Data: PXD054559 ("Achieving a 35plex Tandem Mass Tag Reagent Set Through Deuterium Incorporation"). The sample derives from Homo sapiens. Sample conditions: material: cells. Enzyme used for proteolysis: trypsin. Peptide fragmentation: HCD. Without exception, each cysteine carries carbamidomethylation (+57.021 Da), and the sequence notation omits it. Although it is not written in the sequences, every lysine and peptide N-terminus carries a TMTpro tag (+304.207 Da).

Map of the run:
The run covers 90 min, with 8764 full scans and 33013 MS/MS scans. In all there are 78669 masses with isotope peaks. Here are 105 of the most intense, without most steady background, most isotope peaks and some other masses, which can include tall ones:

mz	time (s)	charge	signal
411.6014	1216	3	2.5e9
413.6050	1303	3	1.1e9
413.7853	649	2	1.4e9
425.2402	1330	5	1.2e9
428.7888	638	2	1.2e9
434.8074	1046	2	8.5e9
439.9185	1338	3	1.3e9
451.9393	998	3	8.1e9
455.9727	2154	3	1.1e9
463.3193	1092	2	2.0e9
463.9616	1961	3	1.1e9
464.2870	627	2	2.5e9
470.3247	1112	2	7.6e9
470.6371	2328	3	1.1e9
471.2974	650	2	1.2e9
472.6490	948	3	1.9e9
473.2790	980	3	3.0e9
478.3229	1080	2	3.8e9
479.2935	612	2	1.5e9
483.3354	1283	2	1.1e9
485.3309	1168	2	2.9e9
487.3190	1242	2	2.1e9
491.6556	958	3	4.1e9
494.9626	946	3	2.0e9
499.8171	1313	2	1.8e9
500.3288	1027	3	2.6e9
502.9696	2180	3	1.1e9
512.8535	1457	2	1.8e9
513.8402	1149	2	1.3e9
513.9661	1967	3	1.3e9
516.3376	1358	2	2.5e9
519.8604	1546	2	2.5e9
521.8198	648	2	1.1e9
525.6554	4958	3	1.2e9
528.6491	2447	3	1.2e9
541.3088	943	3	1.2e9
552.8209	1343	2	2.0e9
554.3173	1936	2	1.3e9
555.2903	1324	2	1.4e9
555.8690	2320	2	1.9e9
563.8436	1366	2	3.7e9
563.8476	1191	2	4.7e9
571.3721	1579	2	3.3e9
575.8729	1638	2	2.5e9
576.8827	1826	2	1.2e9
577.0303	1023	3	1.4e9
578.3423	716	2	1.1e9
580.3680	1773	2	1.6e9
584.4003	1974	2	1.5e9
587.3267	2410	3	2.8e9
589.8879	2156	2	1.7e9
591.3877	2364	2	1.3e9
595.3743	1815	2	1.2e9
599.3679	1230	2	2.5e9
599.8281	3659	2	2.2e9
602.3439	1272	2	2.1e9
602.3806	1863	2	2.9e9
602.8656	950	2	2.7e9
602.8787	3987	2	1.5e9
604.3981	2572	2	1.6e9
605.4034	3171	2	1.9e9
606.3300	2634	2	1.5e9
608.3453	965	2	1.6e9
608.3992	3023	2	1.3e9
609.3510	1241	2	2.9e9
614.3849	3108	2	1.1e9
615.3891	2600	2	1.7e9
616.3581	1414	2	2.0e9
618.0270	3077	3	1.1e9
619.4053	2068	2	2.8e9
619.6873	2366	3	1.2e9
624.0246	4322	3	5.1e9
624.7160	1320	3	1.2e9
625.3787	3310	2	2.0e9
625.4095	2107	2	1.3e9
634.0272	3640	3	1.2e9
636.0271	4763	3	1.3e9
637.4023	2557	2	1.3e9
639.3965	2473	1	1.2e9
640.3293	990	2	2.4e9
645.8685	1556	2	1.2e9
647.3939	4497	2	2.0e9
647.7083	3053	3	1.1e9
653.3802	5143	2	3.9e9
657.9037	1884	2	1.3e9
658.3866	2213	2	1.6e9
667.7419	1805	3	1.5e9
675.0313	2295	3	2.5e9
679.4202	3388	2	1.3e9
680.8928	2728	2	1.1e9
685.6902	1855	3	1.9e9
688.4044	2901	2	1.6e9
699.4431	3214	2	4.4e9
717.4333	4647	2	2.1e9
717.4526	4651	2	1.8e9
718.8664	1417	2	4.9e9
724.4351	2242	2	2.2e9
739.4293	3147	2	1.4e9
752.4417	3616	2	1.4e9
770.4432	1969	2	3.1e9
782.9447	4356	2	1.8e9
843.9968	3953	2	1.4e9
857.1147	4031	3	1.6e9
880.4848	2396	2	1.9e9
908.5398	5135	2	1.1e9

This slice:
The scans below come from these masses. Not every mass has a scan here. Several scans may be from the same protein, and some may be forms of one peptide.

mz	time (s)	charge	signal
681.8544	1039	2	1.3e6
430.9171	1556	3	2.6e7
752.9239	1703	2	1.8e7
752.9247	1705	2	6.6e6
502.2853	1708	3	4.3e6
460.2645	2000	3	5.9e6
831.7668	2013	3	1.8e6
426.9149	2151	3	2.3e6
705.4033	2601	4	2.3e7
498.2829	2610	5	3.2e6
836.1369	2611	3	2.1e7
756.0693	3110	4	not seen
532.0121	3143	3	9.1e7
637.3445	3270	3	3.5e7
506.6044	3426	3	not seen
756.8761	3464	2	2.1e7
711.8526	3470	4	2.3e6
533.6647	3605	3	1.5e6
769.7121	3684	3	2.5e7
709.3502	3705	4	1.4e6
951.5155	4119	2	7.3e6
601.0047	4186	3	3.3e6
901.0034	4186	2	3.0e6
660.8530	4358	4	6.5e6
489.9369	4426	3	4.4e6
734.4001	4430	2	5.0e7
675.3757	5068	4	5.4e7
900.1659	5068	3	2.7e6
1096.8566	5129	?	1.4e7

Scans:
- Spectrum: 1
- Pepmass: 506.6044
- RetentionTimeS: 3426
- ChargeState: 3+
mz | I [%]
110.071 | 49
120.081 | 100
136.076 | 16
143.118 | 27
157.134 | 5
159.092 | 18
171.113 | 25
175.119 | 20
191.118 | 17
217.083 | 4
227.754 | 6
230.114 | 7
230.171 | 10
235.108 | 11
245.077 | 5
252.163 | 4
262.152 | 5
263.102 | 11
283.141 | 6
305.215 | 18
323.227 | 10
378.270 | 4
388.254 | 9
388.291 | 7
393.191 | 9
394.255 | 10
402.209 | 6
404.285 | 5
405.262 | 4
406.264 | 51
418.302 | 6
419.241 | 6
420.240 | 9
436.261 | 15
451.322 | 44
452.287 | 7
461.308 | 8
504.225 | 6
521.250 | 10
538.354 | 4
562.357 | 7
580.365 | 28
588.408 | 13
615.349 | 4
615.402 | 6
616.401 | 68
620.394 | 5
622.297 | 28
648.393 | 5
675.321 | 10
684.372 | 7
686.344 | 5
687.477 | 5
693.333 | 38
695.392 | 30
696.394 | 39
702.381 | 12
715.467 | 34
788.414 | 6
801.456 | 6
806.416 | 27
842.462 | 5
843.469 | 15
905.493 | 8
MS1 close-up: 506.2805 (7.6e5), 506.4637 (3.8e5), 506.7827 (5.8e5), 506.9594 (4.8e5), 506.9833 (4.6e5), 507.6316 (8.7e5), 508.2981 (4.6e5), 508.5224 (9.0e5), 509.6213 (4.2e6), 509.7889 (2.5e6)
Identified fragments: none
Putative peptide: unassigned

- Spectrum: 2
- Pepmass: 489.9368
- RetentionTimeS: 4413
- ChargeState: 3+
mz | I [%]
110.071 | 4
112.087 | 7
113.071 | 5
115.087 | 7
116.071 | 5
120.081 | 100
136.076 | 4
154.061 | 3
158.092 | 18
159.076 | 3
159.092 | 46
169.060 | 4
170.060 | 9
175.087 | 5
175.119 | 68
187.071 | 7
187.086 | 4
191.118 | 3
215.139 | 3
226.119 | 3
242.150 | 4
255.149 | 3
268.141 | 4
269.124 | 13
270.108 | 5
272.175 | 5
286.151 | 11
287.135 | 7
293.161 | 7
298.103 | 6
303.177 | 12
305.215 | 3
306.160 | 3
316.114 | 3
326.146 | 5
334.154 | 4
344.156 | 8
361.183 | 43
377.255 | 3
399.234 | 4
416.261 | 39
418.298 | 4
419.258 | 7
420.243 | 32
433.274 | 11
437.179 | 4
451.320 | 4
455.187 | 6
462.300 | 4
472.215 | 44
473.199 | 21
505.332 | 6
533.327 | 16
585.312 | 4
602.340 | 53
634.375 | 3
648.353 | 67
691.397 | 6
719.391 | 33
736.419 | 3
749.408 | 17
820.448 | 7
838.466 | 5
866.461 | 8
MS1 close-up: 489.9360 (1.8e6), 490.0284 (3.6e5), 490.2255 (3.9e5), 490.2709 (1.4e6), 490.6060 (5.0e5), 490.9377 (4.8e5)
Identified fragments: y1 +R 175.119; y2 +Q 303.177; y3 +L 416.261; y4 +W 602.340; y5 +F 749.408; y6 +A 820.448; b1 +D 420.243; b2 +I 533.327; b3 +D 648.353; b4 +A 719.391; b5 +F 866.461; y1-NH3 158.092; y2-NH3 286.151; y3-NH3 399.234; y4-NH3 585.312; y4-NH3²⁺ 293.161; a2 505.332; a4 691.397; a5 838.466; int. DA-CO 159.076; int. DA 187.071; int. LQ 242.150; int. FW-CO 306.160; int. FW 334.154; R-NH3 immonium 112.087; F immonium 120.081; W immonium 159.092; cleaved tag 305.215
Putative peptide: DIDAFWLQR [firm, 99%]
From: U5 small nuclear ribonucleoprotein 200 kDa helicase (SNRNP200, O75643)

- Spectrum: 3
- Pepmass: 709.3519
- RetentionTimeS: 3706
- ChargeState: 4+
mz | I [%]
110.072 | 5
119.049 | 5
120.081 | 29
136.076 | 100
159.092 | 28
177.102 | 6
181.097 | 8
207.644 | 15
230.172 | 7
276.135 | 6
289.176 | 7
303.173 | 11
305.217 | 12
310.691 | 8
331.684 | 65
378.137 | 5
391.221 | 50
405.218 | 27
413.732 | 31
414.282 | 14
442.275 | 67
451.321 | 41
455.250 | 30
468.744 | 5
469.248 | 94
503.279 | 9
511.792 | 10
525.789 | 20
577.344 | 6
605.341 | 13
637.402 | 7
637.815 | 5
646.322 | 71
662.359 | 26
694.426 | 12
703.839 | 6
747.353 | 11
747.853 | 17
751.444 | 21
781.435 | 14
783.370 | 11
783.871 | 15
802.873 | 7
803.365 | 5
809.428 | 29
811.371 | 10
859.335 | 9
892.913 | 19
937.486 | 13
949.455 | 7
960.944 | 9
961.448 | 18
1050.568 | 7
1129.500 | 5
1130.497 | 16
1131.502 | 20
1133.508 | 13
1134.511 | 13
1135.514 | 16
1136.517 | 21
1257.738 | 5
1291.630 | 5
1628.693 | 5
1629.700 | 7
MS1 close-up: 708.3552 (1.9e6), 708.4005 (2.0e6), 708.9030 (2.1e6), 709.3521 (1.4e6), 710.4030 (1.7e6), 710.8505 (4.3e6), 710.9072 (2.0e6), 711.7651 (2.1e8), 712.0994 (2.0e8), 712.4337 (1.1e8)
Identified fragments: y1 +K 451.321; y2 +W 637.402; y3 +G 694.426; y4 +G 751.444; y10²⁺ 703.839; y11²⁺ +S 747.353; y13²⁺ +YQ 892.913; y14²⁺ +L 949.455; b1 +H 442.275; b2 +Y 605.341; b2²⁺ 303.173; b3 +G 662.359; b3²⁺ 331.684; b4 +F 809.428; b4²⁺ 405.218; b5 +Q 937.486; b5²⁺ 469.248; b6 +L 1050.568; b6²⁺ 525.789; b10²⁺ 783.370; b14²⁺ 960.944; y2-NH3²⁺ 310.691; y12-NH3²⁺ 802.873; a1 414.282; a2 577.344; a4 781.435; int. FQ 276.135; H immonium 110.072; F immonium 120.081; Y immonium 136.076; W immonium 159.092; cleaved tag 305.217; y11²⁺ isotope 747.853; b10²⁺ isotope 783.871; b14²⁺ isotope 961.448
Putative peptide: HYGFQLYQSDPSGNYGGWK and a sodium ion in place of a proton (+21.982 Da), position not fixed by the fragments [good, 90%]
From: Proteasome subunit alpha type-4 (PSMA4, P25789)

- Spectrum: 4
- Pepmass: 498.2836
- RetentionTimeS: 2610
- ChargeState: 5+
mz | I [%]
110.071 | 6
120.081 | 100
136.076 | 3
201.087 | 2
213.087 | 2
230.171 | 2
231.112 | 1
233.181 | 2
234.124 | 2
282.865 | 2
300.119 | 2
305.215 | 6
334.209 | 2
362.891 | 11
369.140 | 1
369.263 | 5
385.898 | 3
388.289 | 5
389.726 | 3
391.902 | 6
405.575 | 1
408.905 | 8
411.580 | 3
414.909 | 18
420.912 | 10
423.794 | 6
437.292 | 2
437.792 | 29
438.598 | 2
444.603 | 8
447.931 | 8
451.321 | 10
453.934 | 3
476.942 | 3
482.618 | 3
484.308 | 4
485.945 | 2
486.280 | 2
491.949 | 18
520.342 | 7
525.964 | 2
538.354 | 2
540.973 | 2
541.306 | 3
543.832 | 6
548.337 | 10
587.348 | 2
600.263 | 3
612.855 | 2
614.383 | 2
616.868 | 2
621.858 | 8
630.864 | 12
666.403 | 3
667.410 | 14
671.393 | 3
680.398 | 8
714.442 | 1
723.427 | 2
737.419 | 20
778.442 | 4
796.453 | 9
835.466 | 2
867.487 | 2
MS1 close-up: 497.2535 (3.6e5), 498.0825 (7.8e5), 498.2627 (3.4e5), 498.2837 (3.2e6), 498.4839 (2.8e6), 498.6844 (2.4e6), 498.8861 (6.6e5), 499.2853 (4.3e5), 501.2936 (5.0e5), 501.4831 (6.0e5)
Identified fragments: y1 +K 451.321; y2 +S[Dehydrated] 520.342; y3 +F 667.410; y3²⁺ 334.209; y4 +E 796.453; y5 +A 867.487; b1²⁺ +K 369.263; b2²⁺ +H 437.792; b4²⁺ +PD 543.832; b4³⁺ 362.891; b5²⁺ +S 587.348; b5³⁺ 391.902; b6²⁺ +S 630.864; b6³⁺ 420.912; b7²⁺ +V 680.398; b7³⁺ 453.934; b8²⁺ +N 737.419; b8³⁺ 491.949; b9³⁺ +F 540.973; y4-H2O 778.442; y4-H2O²⁺ 389.726; b6-H2O²⁺ 621.858; b7-H2O²⁺ 671.393; int. AE 201.087; int. PD 213.087; int. PDS 300.119; int. PDSSVN 600.263; H immonium 110.071; F immonium 120.081; cleaved tag 305.215; b9³⁺ isotope 541.306
Putative peptide: KHPDSSVNFAEFS[Dehydrated]K [good, 85%]; else something else [speculative, 15%]
From: High mobility group protein B2 (HMGB2, P26583)

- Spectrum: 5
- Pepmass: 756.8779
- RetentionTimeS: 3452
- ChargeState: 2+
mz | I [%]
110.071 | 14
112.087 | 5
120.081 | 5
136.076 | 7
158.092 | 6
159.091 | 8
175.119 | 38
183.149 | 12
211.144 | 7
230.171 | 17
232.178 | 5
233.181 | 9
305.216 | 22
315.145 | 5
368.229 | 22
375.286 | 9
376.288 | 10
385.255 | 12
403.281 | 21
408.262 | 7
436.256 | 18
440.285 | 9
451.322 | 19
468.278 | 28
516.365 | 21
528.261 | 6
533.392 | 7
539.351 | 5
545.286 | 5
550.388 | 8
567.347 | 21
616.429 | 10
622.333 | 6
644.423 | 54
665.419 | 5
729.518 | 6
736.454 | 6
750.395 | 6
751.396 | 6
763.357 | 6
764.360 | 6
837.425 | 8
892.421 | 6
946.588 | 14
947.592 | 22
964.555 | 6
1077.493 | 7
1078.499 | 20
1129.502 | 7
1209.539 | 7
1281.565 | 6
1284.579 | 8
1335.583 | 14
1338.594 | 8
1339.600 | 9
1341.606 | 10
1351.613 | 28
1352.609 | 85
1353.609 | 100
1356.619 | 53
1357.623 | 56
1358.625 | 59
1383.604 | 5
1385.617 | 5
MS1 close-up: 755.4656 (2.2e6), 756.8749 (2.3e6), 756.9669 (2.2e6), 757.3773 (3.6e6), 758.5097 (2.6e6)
Identified fragments: y1 +R 175.119; y3 +PL 385.255; y4 +C 545.286; y6 +SM 763.357; y8 +WQ 1077.493; b1 +M 436.256; b2 +W 622.333; b3 +Q 750.395; b4 +S 837.425; y1-NH3 158.092; y3-NH3 368.229; y4-NH3 528.261; a1 408.262; R-NH3 immonium 112.087; W immonium 159.091; cleaved tag 305.216
Putative peptide: MWQSMCPLR [good, 90%]
From: U5 small nuclear ribonucleoprotein 200 kDa helicase (SNRNP200, O75643)

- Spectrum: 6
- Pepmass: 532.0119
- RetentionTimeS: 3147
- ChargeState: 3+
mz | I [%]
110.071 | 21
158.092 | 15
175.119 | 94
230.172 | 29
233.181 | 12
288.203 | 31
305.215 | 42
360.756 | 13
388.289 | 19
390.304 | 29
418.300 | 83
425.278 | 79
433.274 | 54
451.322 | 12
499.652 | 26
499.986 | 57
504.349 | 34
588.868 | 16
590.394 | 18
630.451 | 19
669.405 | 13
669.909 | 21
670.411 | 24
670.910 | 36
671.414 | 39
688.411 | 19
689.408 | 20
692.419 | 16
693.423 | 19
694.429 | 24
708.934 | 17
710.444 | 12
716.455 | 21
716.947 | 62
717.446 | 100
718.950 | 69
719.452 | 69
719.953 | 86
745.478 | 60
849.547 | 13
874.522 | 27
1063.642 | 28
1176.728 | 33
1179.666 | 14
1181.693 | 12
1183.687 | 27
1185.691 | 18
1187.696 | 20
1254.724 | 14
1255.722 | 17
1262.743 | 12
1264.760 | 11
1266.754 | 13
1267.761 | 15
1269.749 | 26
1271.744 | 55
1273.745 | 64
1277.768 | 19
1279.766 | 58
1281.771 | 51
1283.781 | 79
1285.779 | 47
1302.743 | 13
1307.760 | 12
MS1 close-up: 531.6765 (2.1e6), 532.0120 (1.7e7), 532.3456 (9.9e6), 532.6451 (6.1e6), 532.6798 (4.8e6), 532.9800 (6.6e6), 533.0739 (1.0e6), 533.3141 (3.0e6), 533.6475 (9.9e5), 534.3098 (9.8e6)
Identified fragments: y1 +R 175.119; y4 +KLE 849.547; y4²⁺ 425.278; y7 +VLD 1176.728; y7²⁺ 588.868; b1 +I 418.300; b3 +VL 630.451; b4 +D 745.478; y1-NH3 158.092; a1 390.304; cleaved tag 305.215
Putative peptide: IVLDKLER [good, 85%]; else something else [speculative, 15%]
From: GTP cyclohydrolase 1 feedback regulatory protein (GCHFR, P30047)

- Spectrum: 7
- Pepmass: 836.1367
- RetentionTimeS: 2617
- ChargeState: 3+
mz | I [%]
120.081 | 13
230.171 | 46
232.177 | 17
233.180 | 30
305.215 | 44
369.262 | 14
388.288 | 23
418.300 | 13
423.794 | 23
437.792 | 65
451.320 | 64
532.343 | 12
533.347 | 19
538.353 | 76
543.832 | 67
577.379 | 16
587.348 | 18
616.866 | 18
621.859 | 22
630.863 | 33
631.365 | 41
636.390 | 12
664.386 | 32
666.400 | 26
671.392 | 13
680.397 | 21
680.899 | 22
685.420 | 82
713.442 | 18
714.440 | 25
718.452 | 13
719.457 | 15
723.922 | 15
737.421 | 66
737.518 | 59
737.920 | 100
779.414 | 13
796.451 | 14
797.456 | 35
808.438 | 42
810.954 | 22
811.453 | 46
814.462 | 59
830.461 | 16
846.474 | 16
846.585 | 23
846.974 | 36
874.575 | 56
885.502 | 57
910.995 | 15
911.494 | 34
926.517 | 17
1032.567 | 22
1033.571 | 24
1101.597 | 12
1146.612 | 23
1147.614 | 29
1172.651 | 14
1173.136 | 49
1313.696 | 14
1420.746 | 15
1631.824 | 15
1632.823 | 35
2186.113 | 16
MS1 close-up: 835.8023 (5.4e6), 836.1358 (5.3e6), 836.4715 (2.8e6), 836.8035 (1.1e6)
Identified fragments: y1 +K 451.320; y2 +S 538.353; y3 +F 685.420; y4 +E 814.462; y5 +A 885.502; y6 +F 1032.567; y7 +N 1146.612; y12 1631.824; b1 +K 737.518; b1²⁺ 369.262; b2 +H 874.575; b2²⁺ 437.792; b4²⁺ +PD 543.832; b5²⁺ +S 587.348; b6²⁺ +S 630.863; b7²⁺ +V 680.397; b8²⁺ +N 737.421; b9²⁺ +F 810.954; b10²⁺ +A 846.474; b11²⁺ +E 910.995; y4-H2O 796.451; b6-H2O²⁺ 621.859; b7-H2O²⁺ 671.392; a2 846.585; F immonium 120.081; cleaved tag 305.215; b6²⁺ isotope 631.365; b7²⁺ isotope 680.899; b8²⁺ isotope 737.920; y4-H2O isotope 797.456; b9²⁺ isotope 811.453; b10²⁺ isotope 846.974; b11²⁺ isotope 911.494; y6 isotope 1033.571; y7 isotope 1147.614; y12 isotope 1632.823
Putative peptide: KHPDSSVNFAEFSK at M+1 [good, 90%]
From: High mobility group protein B2 (HMGB2, P26583)

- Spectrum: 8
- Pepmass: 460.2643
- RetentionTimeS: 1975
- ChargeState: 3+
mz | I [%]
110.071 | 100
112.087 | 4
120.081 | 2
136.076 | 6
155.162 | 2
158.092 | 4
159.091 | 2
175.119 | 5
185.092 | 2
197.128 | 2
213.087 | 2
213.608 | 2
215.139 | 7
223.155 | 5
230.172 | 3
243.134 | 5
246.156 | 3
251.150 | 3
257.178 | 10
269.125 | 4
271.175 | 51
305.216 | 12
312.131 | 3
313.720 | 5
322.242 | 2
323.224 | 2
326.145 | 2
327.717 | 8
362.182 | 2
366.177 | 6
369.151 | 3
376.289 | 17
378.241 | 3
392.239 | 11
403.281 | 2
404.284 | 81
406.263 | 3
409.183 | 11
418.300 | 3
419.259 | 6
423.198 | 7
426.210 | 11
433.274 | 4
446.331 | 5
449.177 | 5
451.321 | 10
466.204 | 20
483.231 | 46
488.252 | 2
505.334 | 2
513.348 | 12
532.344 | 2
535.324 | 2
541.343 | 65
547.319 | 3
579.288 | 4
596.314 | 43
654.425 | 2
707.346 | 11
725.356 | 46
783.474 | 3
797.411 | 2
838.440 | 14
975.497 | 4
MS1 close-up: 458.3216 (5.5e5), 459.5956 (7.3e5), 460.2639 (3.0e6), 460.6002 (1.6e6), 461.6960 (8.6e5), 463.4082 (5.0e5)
Identified fragments: y1 +R 175.119; y4 +PD[Dehydrated]G 426.210; y4²⁺ 213.608; y5 +G 483.231; y6 +I 596.314; y7 +E 725.356; y8 +I 838.440; y9 +H 975.497; y9²⁺ 488.252; b1 +V 404.284; b2 +H 541.343; b2²⁺ 271.175; b3 +I 654.425; b3²⁺ 327.717; b4 +E 783.474; b4²⁺ 392.239; y1-NH3 158.092; y3-NH3 312.131; y4-NH3 409.183; y5-NH3 466.204; y6-NH3 579.288; y7-H2O 707.346; a1 376.289; a2 513.348; int. IE-CO 215.139; int. HI-CO 223.155; int. IE 243.134; int. HI 251.150; H immonium 110.071; R-NH3 immonium 112.087; cleaved tag 305.216
Putative peptide: VHIEIGPD[Dehydrated]GR [good, 85%]; else something else [speculative, 15%]
From: Heterogeneous nuclear ribonucleoprotein H (HNRNPH1, P31943) (or a close relative)

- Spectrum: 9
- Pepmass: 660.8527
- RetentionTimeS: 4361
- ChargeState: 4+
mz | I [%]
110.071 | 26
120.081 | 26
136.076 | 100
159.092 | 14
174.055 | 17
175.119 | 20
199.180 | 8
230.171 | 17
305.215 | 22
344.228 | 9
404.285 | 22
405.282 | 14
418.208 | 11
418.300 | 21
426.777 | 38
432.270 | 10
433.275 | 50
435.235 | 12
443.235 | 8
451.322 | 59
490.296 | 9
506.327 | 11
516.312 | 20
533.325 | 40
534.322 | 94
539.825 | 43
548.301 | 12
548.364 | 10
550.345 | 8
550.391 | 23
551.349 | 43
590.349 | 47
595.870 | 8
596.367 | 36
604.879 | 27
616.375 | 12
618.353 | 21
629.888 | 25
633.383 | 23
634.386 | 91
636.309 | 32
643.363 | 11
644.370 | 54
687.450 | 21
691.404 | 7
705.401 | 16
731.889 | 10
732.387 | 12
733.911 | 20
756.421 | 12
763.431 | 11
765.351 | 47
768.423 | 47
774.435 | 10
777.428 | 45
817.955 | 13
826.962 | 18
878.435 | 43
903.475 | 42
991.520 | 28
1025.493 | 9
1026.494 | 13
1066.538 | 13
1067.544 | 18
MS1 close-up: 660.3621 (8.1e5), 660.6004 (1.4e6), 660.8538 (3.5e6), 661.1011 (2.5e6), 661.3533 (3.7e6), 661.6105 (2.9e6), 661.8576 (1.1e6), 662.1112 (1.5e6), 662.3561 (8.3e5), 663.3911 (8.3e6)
Identified fragments: y1 +K 451.322; y2 +V 550.391; y3 +H 687.450; y3²⁺ 344.228; b1 +V 404.285; b2 +E 533.325; b3 +G 590.349; b5 +PS 774.435; b6 +E 903.475; b7 +Y 1066.538; b5-H2O 756.421; H immonium 110.071; Y immonium 136.076; cleaved tag 305.215
Putative peptide: VEGPSEYIMETVDAQHVK [firm, 99%]
From: SH2B adapter protein 1 (SH2B1, Q9NRF2)

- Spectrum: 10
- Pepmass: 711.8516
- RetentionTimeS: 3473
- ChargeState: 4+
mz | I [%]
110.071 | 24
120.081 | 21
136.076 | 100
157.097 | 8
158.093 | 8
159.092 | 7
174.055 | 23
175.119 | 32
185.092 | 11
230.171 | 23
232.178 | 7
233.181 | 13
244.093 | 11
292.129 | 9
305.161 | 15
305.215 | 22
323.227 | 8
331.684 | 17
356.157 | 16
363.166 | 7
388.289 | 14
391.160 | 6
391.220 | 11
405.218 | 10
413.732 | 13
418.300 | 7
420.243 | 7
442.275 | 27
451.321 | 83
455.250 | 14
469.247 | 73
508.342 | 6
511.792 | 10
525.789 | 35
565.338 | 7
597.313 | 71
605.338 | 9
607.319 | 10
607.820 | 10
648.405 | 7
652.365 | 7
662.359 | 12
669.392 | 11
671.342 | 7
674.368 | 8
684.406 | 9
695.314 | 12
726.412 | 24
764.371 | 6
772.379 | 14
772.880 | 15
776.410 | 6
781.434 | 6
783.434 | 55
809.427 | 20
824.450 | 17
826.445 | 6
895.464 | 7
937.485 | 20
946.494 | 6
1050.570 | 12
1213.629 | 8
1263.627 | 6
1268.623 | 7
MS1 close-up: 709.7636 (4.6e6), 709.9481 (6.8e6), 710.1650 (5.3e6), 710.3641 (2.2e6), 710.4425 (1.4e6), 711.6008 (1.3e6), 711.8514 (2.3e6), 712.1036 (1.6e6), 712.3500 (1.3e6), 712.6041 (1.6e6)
Against scan 3, the neutral mass is about 10.00 Da heavier. Recurring here: scan 3's b3²⁺, b4, b4²⁺, b5, b5²⁺, b6, b6²⁺ and y1.
Identified fragments: y1 +K 451.321; y2 +W[Dioxidation] 669.392; y3 +G 726.412; y4 +G 783.434; y5 +Y 946.494; b1 +H 442.275; b2 +Y 605.338; b3 +G 662.359; b3²⁺ 331.684; b4 +F 809.427; b4²⁺ 405.218; b5 +Q 937.485; b5²⁺ 469.247; b6 +L 1050.570; b6²⁺ 525.789; b7 +Y 1213.629; b7²⁺ 607.319; b10²⁺ +QSD 772.379; y2-NH3 652.365; a4 781.434; int. PS-CO 157.097; int. PS 185.092; int. YQ 292.129; int. PSGN 356.157; H immonium 110.071; F immonium 120.081; Y immonium 136.076; W immonium 159.092; cleaved tag 305.215; b7²⁺ isotope 607.820; b10²⁺ isotope 772.880
Putative peptide: HYGFQLYQSDPSGNYGGW[Dioxidation]K [good, 90%]
From: Proteasome subunit alpha type-4 (PSMA4, P25789)

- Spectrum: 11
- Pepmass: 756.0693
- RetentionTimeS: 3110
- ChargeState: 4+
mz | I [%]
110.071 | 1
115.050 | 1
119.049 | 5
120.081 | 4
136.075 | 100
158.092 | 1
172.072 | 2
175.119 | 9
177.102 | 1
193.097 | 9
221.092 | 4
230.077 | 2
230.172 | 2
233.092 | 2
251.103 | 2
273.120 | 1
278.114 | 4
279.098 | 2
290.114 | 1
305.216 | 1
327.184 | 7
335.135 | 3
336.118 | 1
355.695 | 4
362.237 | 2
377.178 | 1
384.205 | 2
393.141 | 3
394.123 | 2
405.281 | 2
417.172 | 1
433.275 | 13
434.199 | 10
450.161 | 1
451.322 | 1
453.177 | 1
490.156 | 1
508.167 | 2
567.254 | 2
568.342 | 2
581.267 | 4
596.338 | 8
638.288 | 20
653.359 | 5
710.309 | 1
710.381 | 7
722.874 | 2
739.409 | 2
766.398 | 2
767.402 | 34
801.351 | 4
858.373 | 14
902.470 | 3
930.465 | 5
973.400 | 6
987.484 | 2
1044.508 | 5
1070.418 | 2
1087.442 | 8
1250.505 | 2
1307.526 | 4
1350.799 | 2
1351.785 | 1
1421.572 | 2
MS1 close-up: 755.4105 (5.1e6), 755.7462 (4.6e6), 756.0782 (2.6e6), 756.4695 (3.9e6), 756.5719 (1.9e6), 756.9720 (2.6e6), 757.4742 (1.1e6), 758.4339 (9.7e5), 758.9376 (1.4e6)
Identified fragments: y1 +R 175.119; y3 +SD 377.178; y4 +G 434.199; y5 +F 581.267; y6 +G 638.288; y7 +Y 801.351; y8 +G 858.373; y9 +D 973.400; y10 +N 1087.442; y11 +Y 1250.505; y12 +G 1307.526; y13 +N 1421.572; b1 +G 362.237; b2 +A 433.275; b3 +Y 596.338; b4 +G 653.359; b5 +G 710.381; b6 +G 767.402; b7 +Y 930.465; b8 +G 987.484; b9 +G 1044.508; y1-NH3 158.092; y2-NH3 273.120; y4-NH3 417.172; y10-NH3 1070.418; a2 405.281; a3 568.342; a6 739.409; a7 902.470; int. GG 115.050; int. NG 172.072; int. YG-CO 193.097; int. YG 221.092; int. ND 230.077; int. YD-CO 251.103; int. YN 278.114; int. YD 279.098; int. YNG 335.135; int. GYD 336.118; int. DYN 393.141; int. YDD 394.123; int. DYNG 450.161; int. DDYN 508.167; F immonium 120.081; Y immonium 136.075; cleaved tag 305.216
Putative peptide: GAYGGGYGGYDDYNGYNDGYGFGSDR [firm, 99%]
From: Heterogeneous nuclear ribonucleoprotein H (HNRNPH1, P31943)

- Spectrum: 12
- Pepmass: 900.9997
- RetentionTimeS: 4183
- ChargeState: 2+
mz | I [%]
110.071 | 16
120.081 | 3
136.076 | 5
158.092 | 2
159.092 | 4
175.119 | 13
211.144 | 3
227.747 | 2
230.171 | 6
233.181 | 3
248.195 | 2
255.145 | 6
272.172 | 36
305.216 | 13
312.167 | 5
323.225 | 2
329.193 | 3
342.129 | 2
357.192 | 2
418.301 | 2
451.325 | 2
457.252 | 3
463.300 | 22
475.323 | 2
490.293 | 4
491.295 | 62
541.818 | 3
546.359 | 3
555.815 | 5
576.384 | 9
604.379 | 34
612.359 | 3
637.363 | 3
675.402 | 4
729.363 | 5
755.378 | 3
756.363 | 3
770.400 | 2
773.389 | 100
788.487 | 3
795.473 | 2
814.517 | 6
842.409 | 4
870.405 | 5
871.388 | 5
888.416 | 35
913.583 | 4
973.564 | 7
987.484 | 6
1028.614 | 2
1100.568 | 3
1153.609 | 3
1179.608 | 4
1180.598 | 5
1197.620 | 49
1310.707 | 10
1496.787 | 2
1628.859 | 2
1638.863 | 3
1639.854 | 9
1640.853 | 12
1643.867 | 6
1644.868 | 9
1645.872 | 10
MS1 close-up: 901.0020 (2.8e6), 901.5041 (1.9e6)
Identified fragments: y1 +R 175.119; y2 +P 272.172; y3 +G 329.193; y4 +Q 457.252; y8 773.389; y9 +N[Deamidated] 888.416; y10 +V 987.484; y11 +L 1100.568; y12 +P 1197.620; y13 +I 1310.707; b1 +W 491.295; b2 +I 604.379; b4 +PL 814.517; b5 +V 913.583; b6 +N[Deamidated] 1028.614; y1-NH3 158.092; y2-NH3 255.145; y3-NH3 312.167; y8-H2O 755.378; y8-NH3 756.363; y9-H2O 870.405; y9-NH3 871.388; y12-H2O 1179.608; y12-NH3 1180.598; a1 463.300; a2 576.384; int. IP 211.144; W immonium 159.092; cleaved tag 305.216
Putative peptide: WIPLVN[Deamidated]GGTTQGPR [firm, 99%]
From: Mitochondrial Rho GTPase 2 (RHOT2, Q8IXI1)

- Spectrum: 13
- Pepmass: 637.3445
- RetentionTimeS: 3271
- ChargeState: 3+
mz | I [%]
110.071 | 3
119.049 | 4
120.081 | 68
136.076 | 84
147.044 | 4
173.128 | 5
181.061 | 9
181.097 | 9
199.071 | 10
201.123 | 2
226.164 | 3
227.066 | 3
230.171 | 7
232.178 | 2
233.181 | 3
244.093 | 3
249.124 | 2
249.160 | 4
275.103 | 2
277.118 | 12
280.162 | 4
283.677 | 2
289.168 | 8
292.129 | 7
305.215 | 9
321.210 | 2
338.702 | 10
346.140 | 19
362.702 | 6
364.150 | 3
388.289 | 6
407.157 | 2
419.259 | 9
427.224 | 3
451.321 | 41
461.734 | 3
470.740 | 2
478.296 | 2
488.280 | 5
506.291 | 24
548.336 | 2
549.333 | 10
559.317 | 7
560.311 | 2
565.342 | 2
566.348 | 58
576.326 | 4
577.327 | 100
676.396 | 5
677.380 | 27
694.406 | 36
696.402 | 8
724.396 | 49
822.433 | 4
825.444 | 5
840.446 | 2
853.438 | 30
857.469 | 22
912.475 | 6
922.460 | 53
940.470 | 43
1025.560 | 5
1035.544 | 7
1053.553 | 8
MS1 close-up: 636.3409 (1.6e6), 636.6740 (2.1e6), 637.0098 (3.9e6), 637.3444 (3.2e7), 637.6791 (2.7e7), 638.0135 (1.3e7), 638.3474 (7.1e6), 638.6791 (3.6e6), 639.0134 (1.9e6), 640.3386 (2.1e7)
Identified fragments: y1 +K 451.321; y1²⁺ 226.164; y2 +D 566.348; y2²⁺ 283.677; y3 +Q 694.406; y4 +Y 857.469; b1 +N 419.259; b2 +S 506.291; b3 +A 577.327; b4 +F 724.396; b5 +E 853.438; b6 +S 940.470; b7 +L 1053.553; y2-H2O 548.336; y3-H2O 676.396; y3-NH3 677.380; y3-H2O²⁺ 338.702; y4-NH3 840.446; b2-H2O 488.280; b3-H2O 559.317; b6-H2O 922.460; b7-H2O 1035.544; a2 478.296; a3 549.333; a4 696.402; a5 825.444; a6 912.475; a7 1025.560; int. SL-CO 173.128; int. SL 201.123; int. QD 244.093; int. FE-CO 249.124; int. FE 277.118; int. YQ 292.129; int. FES-H2O 346.140; int. FES 364.150; int. YQD 407.157; F immonium 120.081; Y immonium 136.076; cleaved tag 305.215
Putative peptide: NSAFESLYQDK [firm, 99%]
From: U5 small nuclear ribonucleoprotein 200 kDa helicase (SNRNP200, O75643)

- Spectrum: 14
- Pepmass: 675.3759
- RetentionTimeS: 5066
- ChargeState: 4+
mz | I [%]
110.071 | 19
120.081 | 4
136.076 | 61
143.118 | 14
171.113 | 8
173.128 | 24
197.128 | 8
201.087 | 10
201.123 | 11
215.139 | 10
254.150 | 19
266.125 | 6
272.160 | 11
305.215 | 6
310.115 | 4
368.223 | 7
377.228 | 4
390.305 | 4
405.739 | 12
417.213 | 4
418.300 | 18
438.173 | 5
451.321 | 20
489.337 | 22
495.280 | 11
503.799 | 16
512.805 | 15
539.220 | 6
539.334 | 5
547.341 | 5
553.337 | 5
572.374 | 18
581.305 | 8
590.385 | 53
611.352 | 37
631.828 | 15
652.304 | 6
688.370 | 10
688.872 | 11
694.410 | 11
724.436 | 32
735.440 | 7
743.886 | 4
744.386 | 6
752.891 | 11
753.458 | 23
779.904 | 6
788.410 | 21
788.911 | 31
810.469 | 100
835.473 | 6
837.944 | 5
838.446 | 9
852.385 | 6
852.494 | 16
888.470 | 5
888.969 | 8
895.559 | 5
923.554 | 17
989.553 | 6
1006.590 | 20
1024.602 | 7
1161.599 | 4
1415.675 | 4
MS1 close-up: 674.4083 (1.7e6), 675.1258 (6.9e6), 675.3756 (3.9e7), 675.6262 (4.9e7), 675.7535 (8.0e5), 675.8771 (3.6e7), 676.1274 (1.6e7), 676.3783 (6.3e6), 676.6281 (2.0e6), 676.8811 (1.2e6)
Identified fragments: y1 +K 451.321; y2 +C 611.352; y3 +L 724.436; y4 +Q 852.494; y5 +H 989.553; y5²⁺ 495.280; y7 +GD 1161.599; y7²⁺ 581.305; y8²⁺ +T 631.828; y9²⁺ +L 688.370; y10²⁺ +E 752.891; y11²⁺ +A 788.410; y12²⁺ +V 837.944; y13²⁺ +T 888.470; b1 +L 418.300; b2 +A 489.337; b3 +T 590.385; b5 +YG 810.469; b6 +I 923.554; b7 +T 1024.602; y4-NH3 835.473; y10-H2O²⁺ 743.886; y10-NH3²⁺ 744.386; y11-NH3²⁺ 779.904; b3-H2O 572.374; b4-H2O 735.440; b7-H2O 1006.590; a1 390.305; a6 895.559; int. GI-CO 143.118; int. GI 171.113; int. TV-CO 173.128; int. IT-H2O 197.128; int. AE 201.087; int. TV 201.123; int. IT 215.139; int. GIT-H2O 254.150; int. HQ 266.125; int. GIT 272.160; int. GDH 310.115; int. GDHQ 438.173; H immonium 110.071; Y immonium 136.076; cleaved tag 305.215; y9²⁺ isotope 688.872; y11²⁺ isotope 788.911; y12²⁺ isotope 838.446; y13²⁺ isotope 888.969
Putative peptide: LATYGITVAELTGDHQLCK [firm, 99%]
From: U5 small nuclear ribonucleoprotein 200 kDa helicase (SNRNP200, O75643)

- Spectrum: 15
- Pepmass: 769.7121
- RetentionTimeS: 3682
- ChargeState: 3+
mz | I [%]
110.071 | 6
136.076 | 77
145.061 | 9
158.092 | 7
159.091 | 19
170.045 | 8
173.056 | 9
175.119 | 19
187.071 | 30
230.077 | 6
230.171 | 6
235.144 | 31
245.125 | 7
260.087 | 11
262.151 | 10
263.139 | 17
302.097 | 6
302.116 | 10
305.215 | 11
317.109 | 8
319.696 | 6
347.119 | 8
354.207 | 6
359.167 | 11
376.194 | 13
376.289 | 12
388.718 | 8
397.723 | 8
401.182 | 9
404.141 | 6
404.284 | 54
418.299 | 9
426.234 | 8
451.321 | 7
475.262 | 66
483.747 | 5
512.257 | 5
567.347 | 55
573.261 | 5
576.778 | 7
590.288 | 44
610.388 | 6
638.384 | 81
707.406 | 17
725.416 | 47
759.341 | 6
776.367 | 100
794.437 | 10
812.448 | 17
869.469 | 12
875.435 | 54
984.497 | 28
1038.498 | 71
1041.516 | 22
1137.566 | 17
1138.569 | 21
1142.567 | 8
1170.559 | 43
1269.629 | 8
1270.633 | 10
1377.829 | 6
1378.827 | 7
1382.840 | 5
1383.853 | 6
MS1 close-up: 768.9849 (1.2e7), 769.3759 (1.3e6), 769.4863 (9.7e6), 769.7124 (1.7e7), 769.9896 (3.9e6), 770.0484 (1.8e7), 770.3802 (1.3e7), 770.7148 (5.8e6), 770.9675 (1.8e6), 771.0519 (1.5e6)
Identified fragments: y1 +R 175.119; y2 +S 262.151; y3 +N 376.194; y4 +V 475.262; y5 +D 590.288; y6 +W 776.367; y7 +V 875.435; y8 +Y 1038.498; y9 +V 1137.566; b1 +V 404.284; b2 +Y 567.347; b3 +A 638.384; b4 +S 725.416; b5 +S 812.448; b6 +G 869.469; b7 +D 984.497; b8 +G 1041.516; b9 +E 1170.559; b10 +V 1269.629; y1-NH3 158.092; y2-NH3 245.125; y3-NH3 359.167; y5-NH3 573.261; y6-NH3 759.341; b4-H2O 707.406; b5-H2O 794.437; a1 376.289; a3 610.388; a9 1142.567; int. SG 145.061; int. GD 173.056; int. GE 187.071; int. GDG 230.077; int. VY-CO 235.144; int. SGD 260.087; int. VY 263.139; int. DGE 302.097; int. SGDG 317.109; int. SSGD 347.119; int. VWD 401.182; Y immonium 136.076; W immonium 159.091; cleaved tag 305.215; y9 isotope 1138.569; b10 isotope 1270.633
Putative peptide: VYASSGDGEVYVWDVNSR [firm, 99%]
From: U3 small nucleolar RNA-associated protein 18 homolog (UTP18, Q9Y5J1)

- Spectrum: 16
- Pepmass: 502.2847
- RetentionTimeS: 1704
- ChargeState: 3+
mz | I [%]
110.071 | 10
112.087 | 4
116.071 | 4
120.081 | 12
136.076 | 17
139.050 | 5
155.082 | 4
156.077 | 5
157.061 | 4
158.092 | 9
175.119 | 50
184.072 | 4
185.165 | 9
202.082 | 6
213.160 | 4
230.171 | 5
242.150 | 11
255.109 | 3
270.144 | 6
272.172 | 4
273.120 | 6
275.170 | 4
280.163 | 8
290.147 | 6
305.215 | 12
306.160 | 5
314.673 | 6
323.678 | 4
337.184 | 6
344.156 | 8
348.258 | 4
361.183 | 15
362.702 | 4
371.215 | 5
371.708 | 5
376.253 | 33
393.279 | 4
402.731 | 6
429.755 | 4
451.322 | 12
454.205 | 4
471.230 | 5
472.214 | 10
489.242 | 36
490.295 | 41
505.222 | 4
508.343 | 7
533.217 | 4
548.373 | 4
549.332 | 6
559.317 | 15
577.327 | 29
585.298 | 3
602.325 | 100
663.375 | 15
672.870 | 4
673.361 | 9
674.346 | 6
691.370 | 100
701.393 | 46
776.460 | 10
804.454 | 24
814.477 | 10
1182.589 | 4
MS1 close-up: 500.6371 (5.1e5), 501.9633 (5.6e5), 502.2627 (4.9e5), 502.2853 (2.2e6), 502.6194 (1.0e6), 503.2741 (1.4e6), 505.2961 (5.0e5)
Identified fragments: y1 +R 175.119; y2 +D 290.147; y3 +A 361.183; y4 +Q 489.242; y5 +L 602.325; y6 +V 701.393; y7 +L 814.477; b1 +A 376.253; b2 +N 490.295; b3 +S 577.327; b4 +N 691.370; b5 +L 804.454; y1-NH3 158.092; y2-NH3 273.120; y3-NH3 344.156; y4-H2O 471.230; y4-NH3 472.214; y5-NH3 585.298; b3-H2O 559.317; b4-H2O 673.361; b4-NH3 674.346; a1 348.258; a3 549.332; a4 663.375; a5 776.460; int. NS-H2O 184.072; int. LV-CO 185.165; int. NS 202.082; int. LV 213.160; int. LQ 242.150; R-NH3 immonium 112.087; cleaved tag 305.215
Putative peptide: ANSNLVLQADR [firm, 99%]
From: U5 small nuclear ribonucleoprotein 200 kDa helicase (SNRNP200, O75643)

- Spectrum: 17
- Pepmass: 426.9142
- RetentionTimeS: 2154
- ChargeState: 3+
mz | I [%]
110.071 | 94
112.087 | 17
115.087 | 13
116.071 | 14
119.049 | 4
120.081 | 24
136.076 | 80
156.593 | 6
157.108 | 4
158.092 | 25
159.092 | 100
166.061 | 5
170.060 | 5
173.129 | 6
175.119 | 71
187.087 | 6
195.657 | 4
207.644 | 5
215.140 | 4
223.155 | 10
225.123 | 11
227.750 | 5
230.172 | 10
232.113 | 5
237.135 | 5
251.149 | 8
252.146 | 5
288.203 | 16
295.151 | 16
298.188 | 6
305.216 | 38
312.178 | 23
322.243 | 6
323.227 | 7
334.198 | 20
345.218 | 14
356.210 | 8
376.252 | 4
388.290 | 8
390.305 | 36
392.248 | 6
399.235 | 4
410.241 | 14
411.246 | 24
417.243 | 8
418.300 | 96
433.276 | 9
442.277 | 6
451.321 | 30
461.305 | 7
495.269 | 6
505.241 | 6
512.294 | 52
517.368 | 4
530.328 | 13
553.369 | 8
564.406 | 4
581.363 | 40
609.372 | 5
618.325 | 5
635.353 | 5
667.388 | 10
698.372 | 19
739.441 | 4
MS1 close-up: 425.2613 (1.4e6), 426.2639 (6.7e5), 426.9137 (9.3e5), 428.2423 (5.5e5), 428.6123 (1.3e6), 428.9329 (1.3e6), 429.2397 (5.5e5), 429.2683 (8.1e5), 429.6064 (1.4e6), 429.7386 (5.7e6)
Identified fragments: y1 +R 175.119; y2 +H 312.178; y2²⁺ 156.593; y3 +V 411.246; y4 +T 512.294; y5 +W 698.372; b1 +I 418.300; b2 +Y 581.363; y1-H2O 157.108; y1-NH3 158.092; y2-NH3 295.151; y4-NH3 495.269; a1 390.305; a2 553.369; a3 739.441; int. VH 237.135; H immonium 110.071; R-NH3 immonium 112.087; Y immonium 136.076; W immonium 159.092; cleaved tag 305.216
Putative peptide: IYWTVHR [firm, 99%]
From: GDNF family receptor alpha-3 (GFRA3, O60609) (or a close relative)

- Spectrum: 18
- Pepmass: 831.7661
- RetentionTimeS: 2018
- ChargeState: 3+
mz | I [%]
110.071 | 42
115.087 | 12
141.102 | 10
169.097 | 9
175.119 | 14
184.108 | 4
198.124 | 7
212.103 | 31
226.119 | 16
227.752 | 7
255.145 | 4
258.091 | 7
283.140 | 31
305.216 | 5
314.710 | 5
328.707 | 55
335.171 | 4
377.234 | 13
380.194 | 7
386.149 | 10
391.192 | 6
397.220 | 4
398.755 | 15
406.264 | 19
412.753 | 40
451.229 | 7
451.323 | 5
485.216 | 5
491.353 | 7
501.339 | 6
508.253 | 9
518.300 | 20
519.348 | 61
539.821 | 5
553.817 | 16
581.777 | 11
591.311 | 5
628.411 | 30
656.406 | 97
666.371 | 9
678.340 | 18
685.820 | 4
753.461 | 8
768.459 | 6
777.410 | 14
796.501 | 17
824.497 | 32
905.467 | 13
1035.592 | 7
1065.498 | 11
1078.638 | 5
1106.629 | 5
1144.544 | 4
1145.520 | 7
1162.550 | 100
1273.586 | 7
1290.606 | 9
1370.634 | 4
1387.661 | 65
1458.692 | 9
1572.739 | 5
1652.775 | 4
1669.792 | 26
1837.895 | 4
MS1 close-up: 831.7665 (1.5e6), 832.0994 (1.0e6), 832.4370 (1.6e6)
Identified fragments: y1 +R 175.119; y3 +SE 391.192; y5 +SL 591.311; y6 +S 678.340; y7 +V 777.410; y8 +Q 905.467; y9 +C 1065.498; y10 +P 1162.550; y10²⁺ 581.777; y11 +Q 1290.606; y12 +P 1387.661; y13 +A 1458.692; y14 +N 1572.739; y15 +P 1669.792; y17 +PA 1837.895; b1 +T 406.264; b2 +L 519.348; b3 +H 656.406; b3²⁺ 328.707; b4 +P 753.461; b4²⁺ 377.234; b5 +A 824.497; b5²⁺ 412.753; b7 +PN 1035.592; b7²⁺ 518.300; b8 +A 1106.629; b8²⁺ 553.817; b10²⁺ +PQ 666.371; y10-H2O 1144.544; y10-NH3 1145.520; y11-NH3 1273.586; y12-NH3 1370.634; y12-NH3²⁺ 685.820; y15-NH3 1652.775; b2-H2O 501.339; a2 491.353; a3 628.411; a5 796.501; a8 1078.638; int. PA-CO 141.102; int. PA 169.097; int. PN-CO 184.108; int. PQ-CO 198.124; int. PN 212.103; int. PQ 226.119; int. PC 258.091; int. APN 283.140; int. PAPN 380.194; int. QPC 386.149; int. PAPNA 451.229; int. PCQV 485.216; int. PNAPQ 508.253; H immonium 110.071; cleaved tag 305.216
Putative peptide: TLHPAPNAPQPCQVSSLSER [firm, 99%]
From: 1-phosphatidylinositol 4,5-bisphosphate phosphodiesterase delta-3 (PLCD3, Q8N3E9)

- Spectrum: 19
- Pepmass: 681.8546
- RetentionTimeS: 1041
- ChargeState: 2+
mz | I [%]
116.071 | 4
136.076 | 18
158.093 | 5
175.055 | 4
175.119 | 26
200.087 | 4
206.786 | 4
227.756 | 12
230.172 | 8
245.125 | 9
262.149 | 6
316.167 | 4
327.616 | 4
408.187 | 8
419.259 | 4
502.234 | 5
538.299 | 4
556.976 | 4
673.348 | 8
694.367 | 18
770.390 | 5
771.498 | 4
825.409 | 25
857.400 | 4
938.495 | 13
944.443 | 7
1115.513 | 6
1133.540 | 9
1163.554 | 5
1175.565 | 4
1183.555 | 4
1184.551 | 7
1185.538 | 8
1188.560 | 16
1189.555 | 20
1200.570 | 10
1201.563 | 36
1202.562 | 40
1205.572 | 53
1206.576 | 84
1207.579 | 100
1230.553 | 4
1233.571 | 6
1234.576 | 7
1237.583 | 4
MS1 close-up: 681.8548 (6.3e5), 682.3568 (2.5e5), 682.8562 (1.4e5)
Identified fragments: y1 +R 175.119; y2 +S 262.149; y4 +LY 538.299; y6 +TM 770.390; y8 +SS 944.443; b1 +N 419.259; b4 +SST 694.367; b5 +M 825.409; b6 +L 938.495; y1-NH3 158.093; y2-NH3 245.125; y3-NH3 408.187; prec-NH3²⁺ 673.348; Y immonium 136.076
Putative peptide: NSSTMLYSR [firm, 99%]
From: Rho guanine nucleotide exchange factor 26 (ARHGEF26, Q96DR7)

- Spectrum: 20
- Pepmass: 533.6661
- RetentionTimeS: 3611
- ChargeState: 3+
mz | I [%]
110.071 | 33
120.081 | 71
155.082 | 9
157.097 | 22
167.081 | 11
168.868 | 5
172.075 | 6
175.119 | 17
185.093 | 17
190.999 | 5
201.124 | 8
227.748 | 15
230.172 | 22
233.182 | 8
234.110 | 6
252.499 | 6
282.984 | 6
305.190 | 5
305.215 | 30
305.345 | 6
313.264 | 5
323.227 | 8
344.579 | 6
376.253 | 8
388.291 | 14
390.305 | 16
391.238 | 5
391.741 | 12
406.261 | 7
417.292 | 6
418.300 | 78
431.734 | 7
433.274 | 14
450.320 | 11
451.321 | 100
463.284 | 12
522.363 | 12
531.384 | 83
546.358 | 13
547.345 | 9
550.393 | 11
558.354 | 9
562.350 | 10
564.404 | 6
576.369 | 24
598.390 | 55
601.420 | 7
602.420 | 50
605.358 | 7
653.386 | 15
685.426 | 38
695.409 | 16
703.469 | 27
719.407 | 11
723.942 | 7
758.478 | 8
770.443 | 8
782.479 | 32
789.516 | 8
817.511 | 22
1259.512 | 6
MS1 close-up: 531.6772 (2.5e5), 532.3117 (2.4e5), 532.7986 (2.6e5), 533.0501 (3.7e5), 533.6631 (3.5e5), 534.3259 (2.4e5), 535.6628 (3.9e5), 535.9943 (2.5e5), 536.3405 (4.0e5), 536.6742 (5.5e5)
Identified fragments: y1 +K 451.321; y2 +F 598.390; y3 +S 685.426; y4 +P 782.479; y4²⁺ 391.741; b1 +L 418.300; b2 +L 531.384; b3 +A 602.420; b4 +T 703.469; b5 +N 817.511; a1 390.305; a5 789.516; int. PS-CO 157.097; int. PS-H2O 167.081; int. PS 185.093; F immonium 120.081; cleaved tag 305.215
Putative peptide: LLATNPSFK [firm, 99%]
From: Rho guanine nucleotide exchange factor 26 (ARHGEF26, Q96DR7)

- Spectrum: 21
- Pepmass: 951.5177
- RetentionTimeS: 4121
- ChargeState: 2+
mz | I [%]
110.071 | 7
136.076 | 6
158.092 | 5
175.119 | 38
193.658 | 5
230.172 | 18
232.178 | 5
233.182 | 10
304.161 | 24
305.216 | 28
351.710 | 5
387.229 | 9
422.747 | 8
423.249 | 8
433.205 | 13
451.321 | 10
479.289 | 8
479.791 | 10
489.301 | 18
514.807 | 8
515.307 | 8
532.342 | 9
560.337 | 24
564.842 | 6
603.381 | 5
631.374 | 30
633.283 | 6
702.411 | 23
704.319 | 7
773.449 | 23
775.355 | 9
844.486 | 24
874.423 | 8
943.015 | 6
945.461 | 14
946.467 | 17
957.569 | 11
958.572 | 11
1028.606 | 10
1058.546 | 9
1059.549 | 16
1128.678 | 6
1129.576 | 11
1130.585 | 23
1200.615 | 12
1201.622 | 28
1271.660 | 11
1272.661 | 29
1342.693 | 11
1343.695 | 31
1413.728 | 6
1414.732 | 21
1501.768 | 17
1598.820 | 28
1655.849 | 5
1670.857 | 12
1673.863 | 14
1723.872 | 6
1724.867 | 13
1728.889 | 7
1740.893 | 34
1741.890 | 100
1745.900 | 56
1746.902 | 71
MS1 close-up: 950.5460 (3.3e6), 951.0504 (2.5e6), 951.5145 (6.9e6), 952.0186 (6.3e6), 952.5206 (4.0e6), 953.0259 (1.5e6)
Identified fragments: y1 +R 175.119; y2 +E 304.161; y3 +E 433.205; y5 +AE 633.283; y6 +A 704.319; y7 +A 775.355; y8 +V 874.423; y9 +A 945.461; y10 +I 1058.546; y11 +A 1129.576; y12 +A 1200.615; y13 +A 1271.660; y14 +A 1342.693; y15 +A 1413.728; b2 +PS 489.301; b3 +A 560.337; b4 +A 631.374; b5 +A 702.411; b6 +A 773.449; b7 +A 844.486; b8 +I 957.569; b9 +A 1028.606; y1-NH3 158.092; a3 532.342; a4 603.381; cleaved tag 305.216; b8 isotope 958.572
Putative peptide: PSAAAAAIAVAAAEEER [firm, 99%]
From: U3 small nucleolar RNA-associated protein 18 homolog (UTP18, Q9Y5J1)

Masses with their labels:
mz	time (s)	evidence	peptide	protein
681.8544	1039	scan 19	NSSTMLYSR	ARHGEF26
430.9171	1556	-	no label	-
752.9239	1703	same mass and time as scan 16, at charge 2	ANSNLVLQADR	SNRNP200
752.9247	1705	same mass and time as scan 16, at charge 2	ANSNLVLQADR	SNRNP200
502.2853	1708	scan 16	ANSNLVLQADR	SNRNP200
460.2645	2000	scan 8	VHIEIGPD[Dehydrated]GR	HNRNPH1 (or a close relative)
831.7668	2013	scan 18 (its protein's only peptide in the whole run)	TLHPAPNAPQPCQVSSLSER	PLCD3 (rests on one peptide)
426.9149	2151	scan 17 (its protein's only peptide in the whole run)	IYWTVHR	GFRA3 (or a close relative) (rests on one peptide)
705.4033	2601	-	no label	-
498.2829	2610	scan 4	KHPDSSVNFAEFS[Dehydrated]K	HMGB2
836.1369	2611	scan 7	KHPDSSVNFAEFSK at M+1	HMGB2
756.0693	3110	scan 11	GAYGGGYGGYDDYNGYNDGYGFGSDR	HNRNPH1
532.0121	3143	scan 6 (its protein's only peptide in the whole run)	IVLDKLER	GCHFR (rests on one peptide)
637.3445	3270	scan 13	NSAFESLYQDK	SNRNP200
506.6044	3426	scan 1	no label	-
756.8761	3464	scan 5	MWQSMCPLR	SNRNP200
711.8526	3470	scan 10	HYGFQLYQSDPSGNYGGW[Dioxidation]K	PSMA4
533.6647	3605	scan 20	LLATNPSFK	ARHGEF26
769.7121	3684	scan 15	VYASSGDGEVYVWDVNSR	UTP18
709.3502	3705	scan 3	HYGFQLYQSDPSGNYGGWK and a sodium ion in place of a proton (+21.982 Da), position not fixed by the fragments	PSMA4
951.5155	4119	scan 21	PSAAAAAIAVAAAEEER	UTP18
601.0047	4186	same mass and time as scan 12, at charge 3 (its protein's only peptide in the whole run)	WIPLVN[Deamidated]GGTTQGPR	RHOT2 (rests on one peptide)
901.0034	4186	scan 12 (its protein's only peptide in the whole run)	WIPLVN[Deamidated]GGTTQGPR	RHOT2 (rests on one peptide)
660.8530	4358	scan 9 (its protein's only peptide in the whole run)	VEGPSEYIMETVDAQHVK	SH2B1 (rests on one peptide)
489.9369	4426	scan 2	DIDAFWLQR	SNRNP200
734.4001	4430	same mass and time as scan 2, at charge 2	DIDAFWLQR	SNRNP200
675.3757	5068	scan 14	LATYGITVAELTGDHQLCK	SNRNP200
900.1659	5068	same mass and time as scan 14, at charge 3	LATYGITVAELTGDHQLCK	SNRNP200
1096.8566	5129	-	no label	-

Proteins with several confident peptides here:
- Scans 2, 5, 13, 14 and 16: 5 peptides of U5 small nuclear ribonucleoprotein 200 kDa helicase (SNRNP200, O75643). These scans cover residues 15-25, 262-270, 559-577, 1122-1130 and 1314-1324 of its 2136 residues.
- Scans 8 and 11: 2 peptides of Heterogeneous nuclear ribonucleoprotein H (HNRNPH1, P31943). These scans cover residues 234-259 and 317-326 of its 449 residues. 1 of the peptides could also come from a close relative.
- Scans 15 and 21: 2 peptides of U3 small nucleolar RNA-associated protein 18 homolog (UTP18, Q9Y5J1). These scans cover residues 54-70 and 397-414 of its 556 residues.
- Scans 19 and 20: 2 peptides of Rho guanine nucleotide exchange factor 26 (ARHGEF26, Q96DR7). These scans cover residues 546-554 and 729-737 of its 871 residues.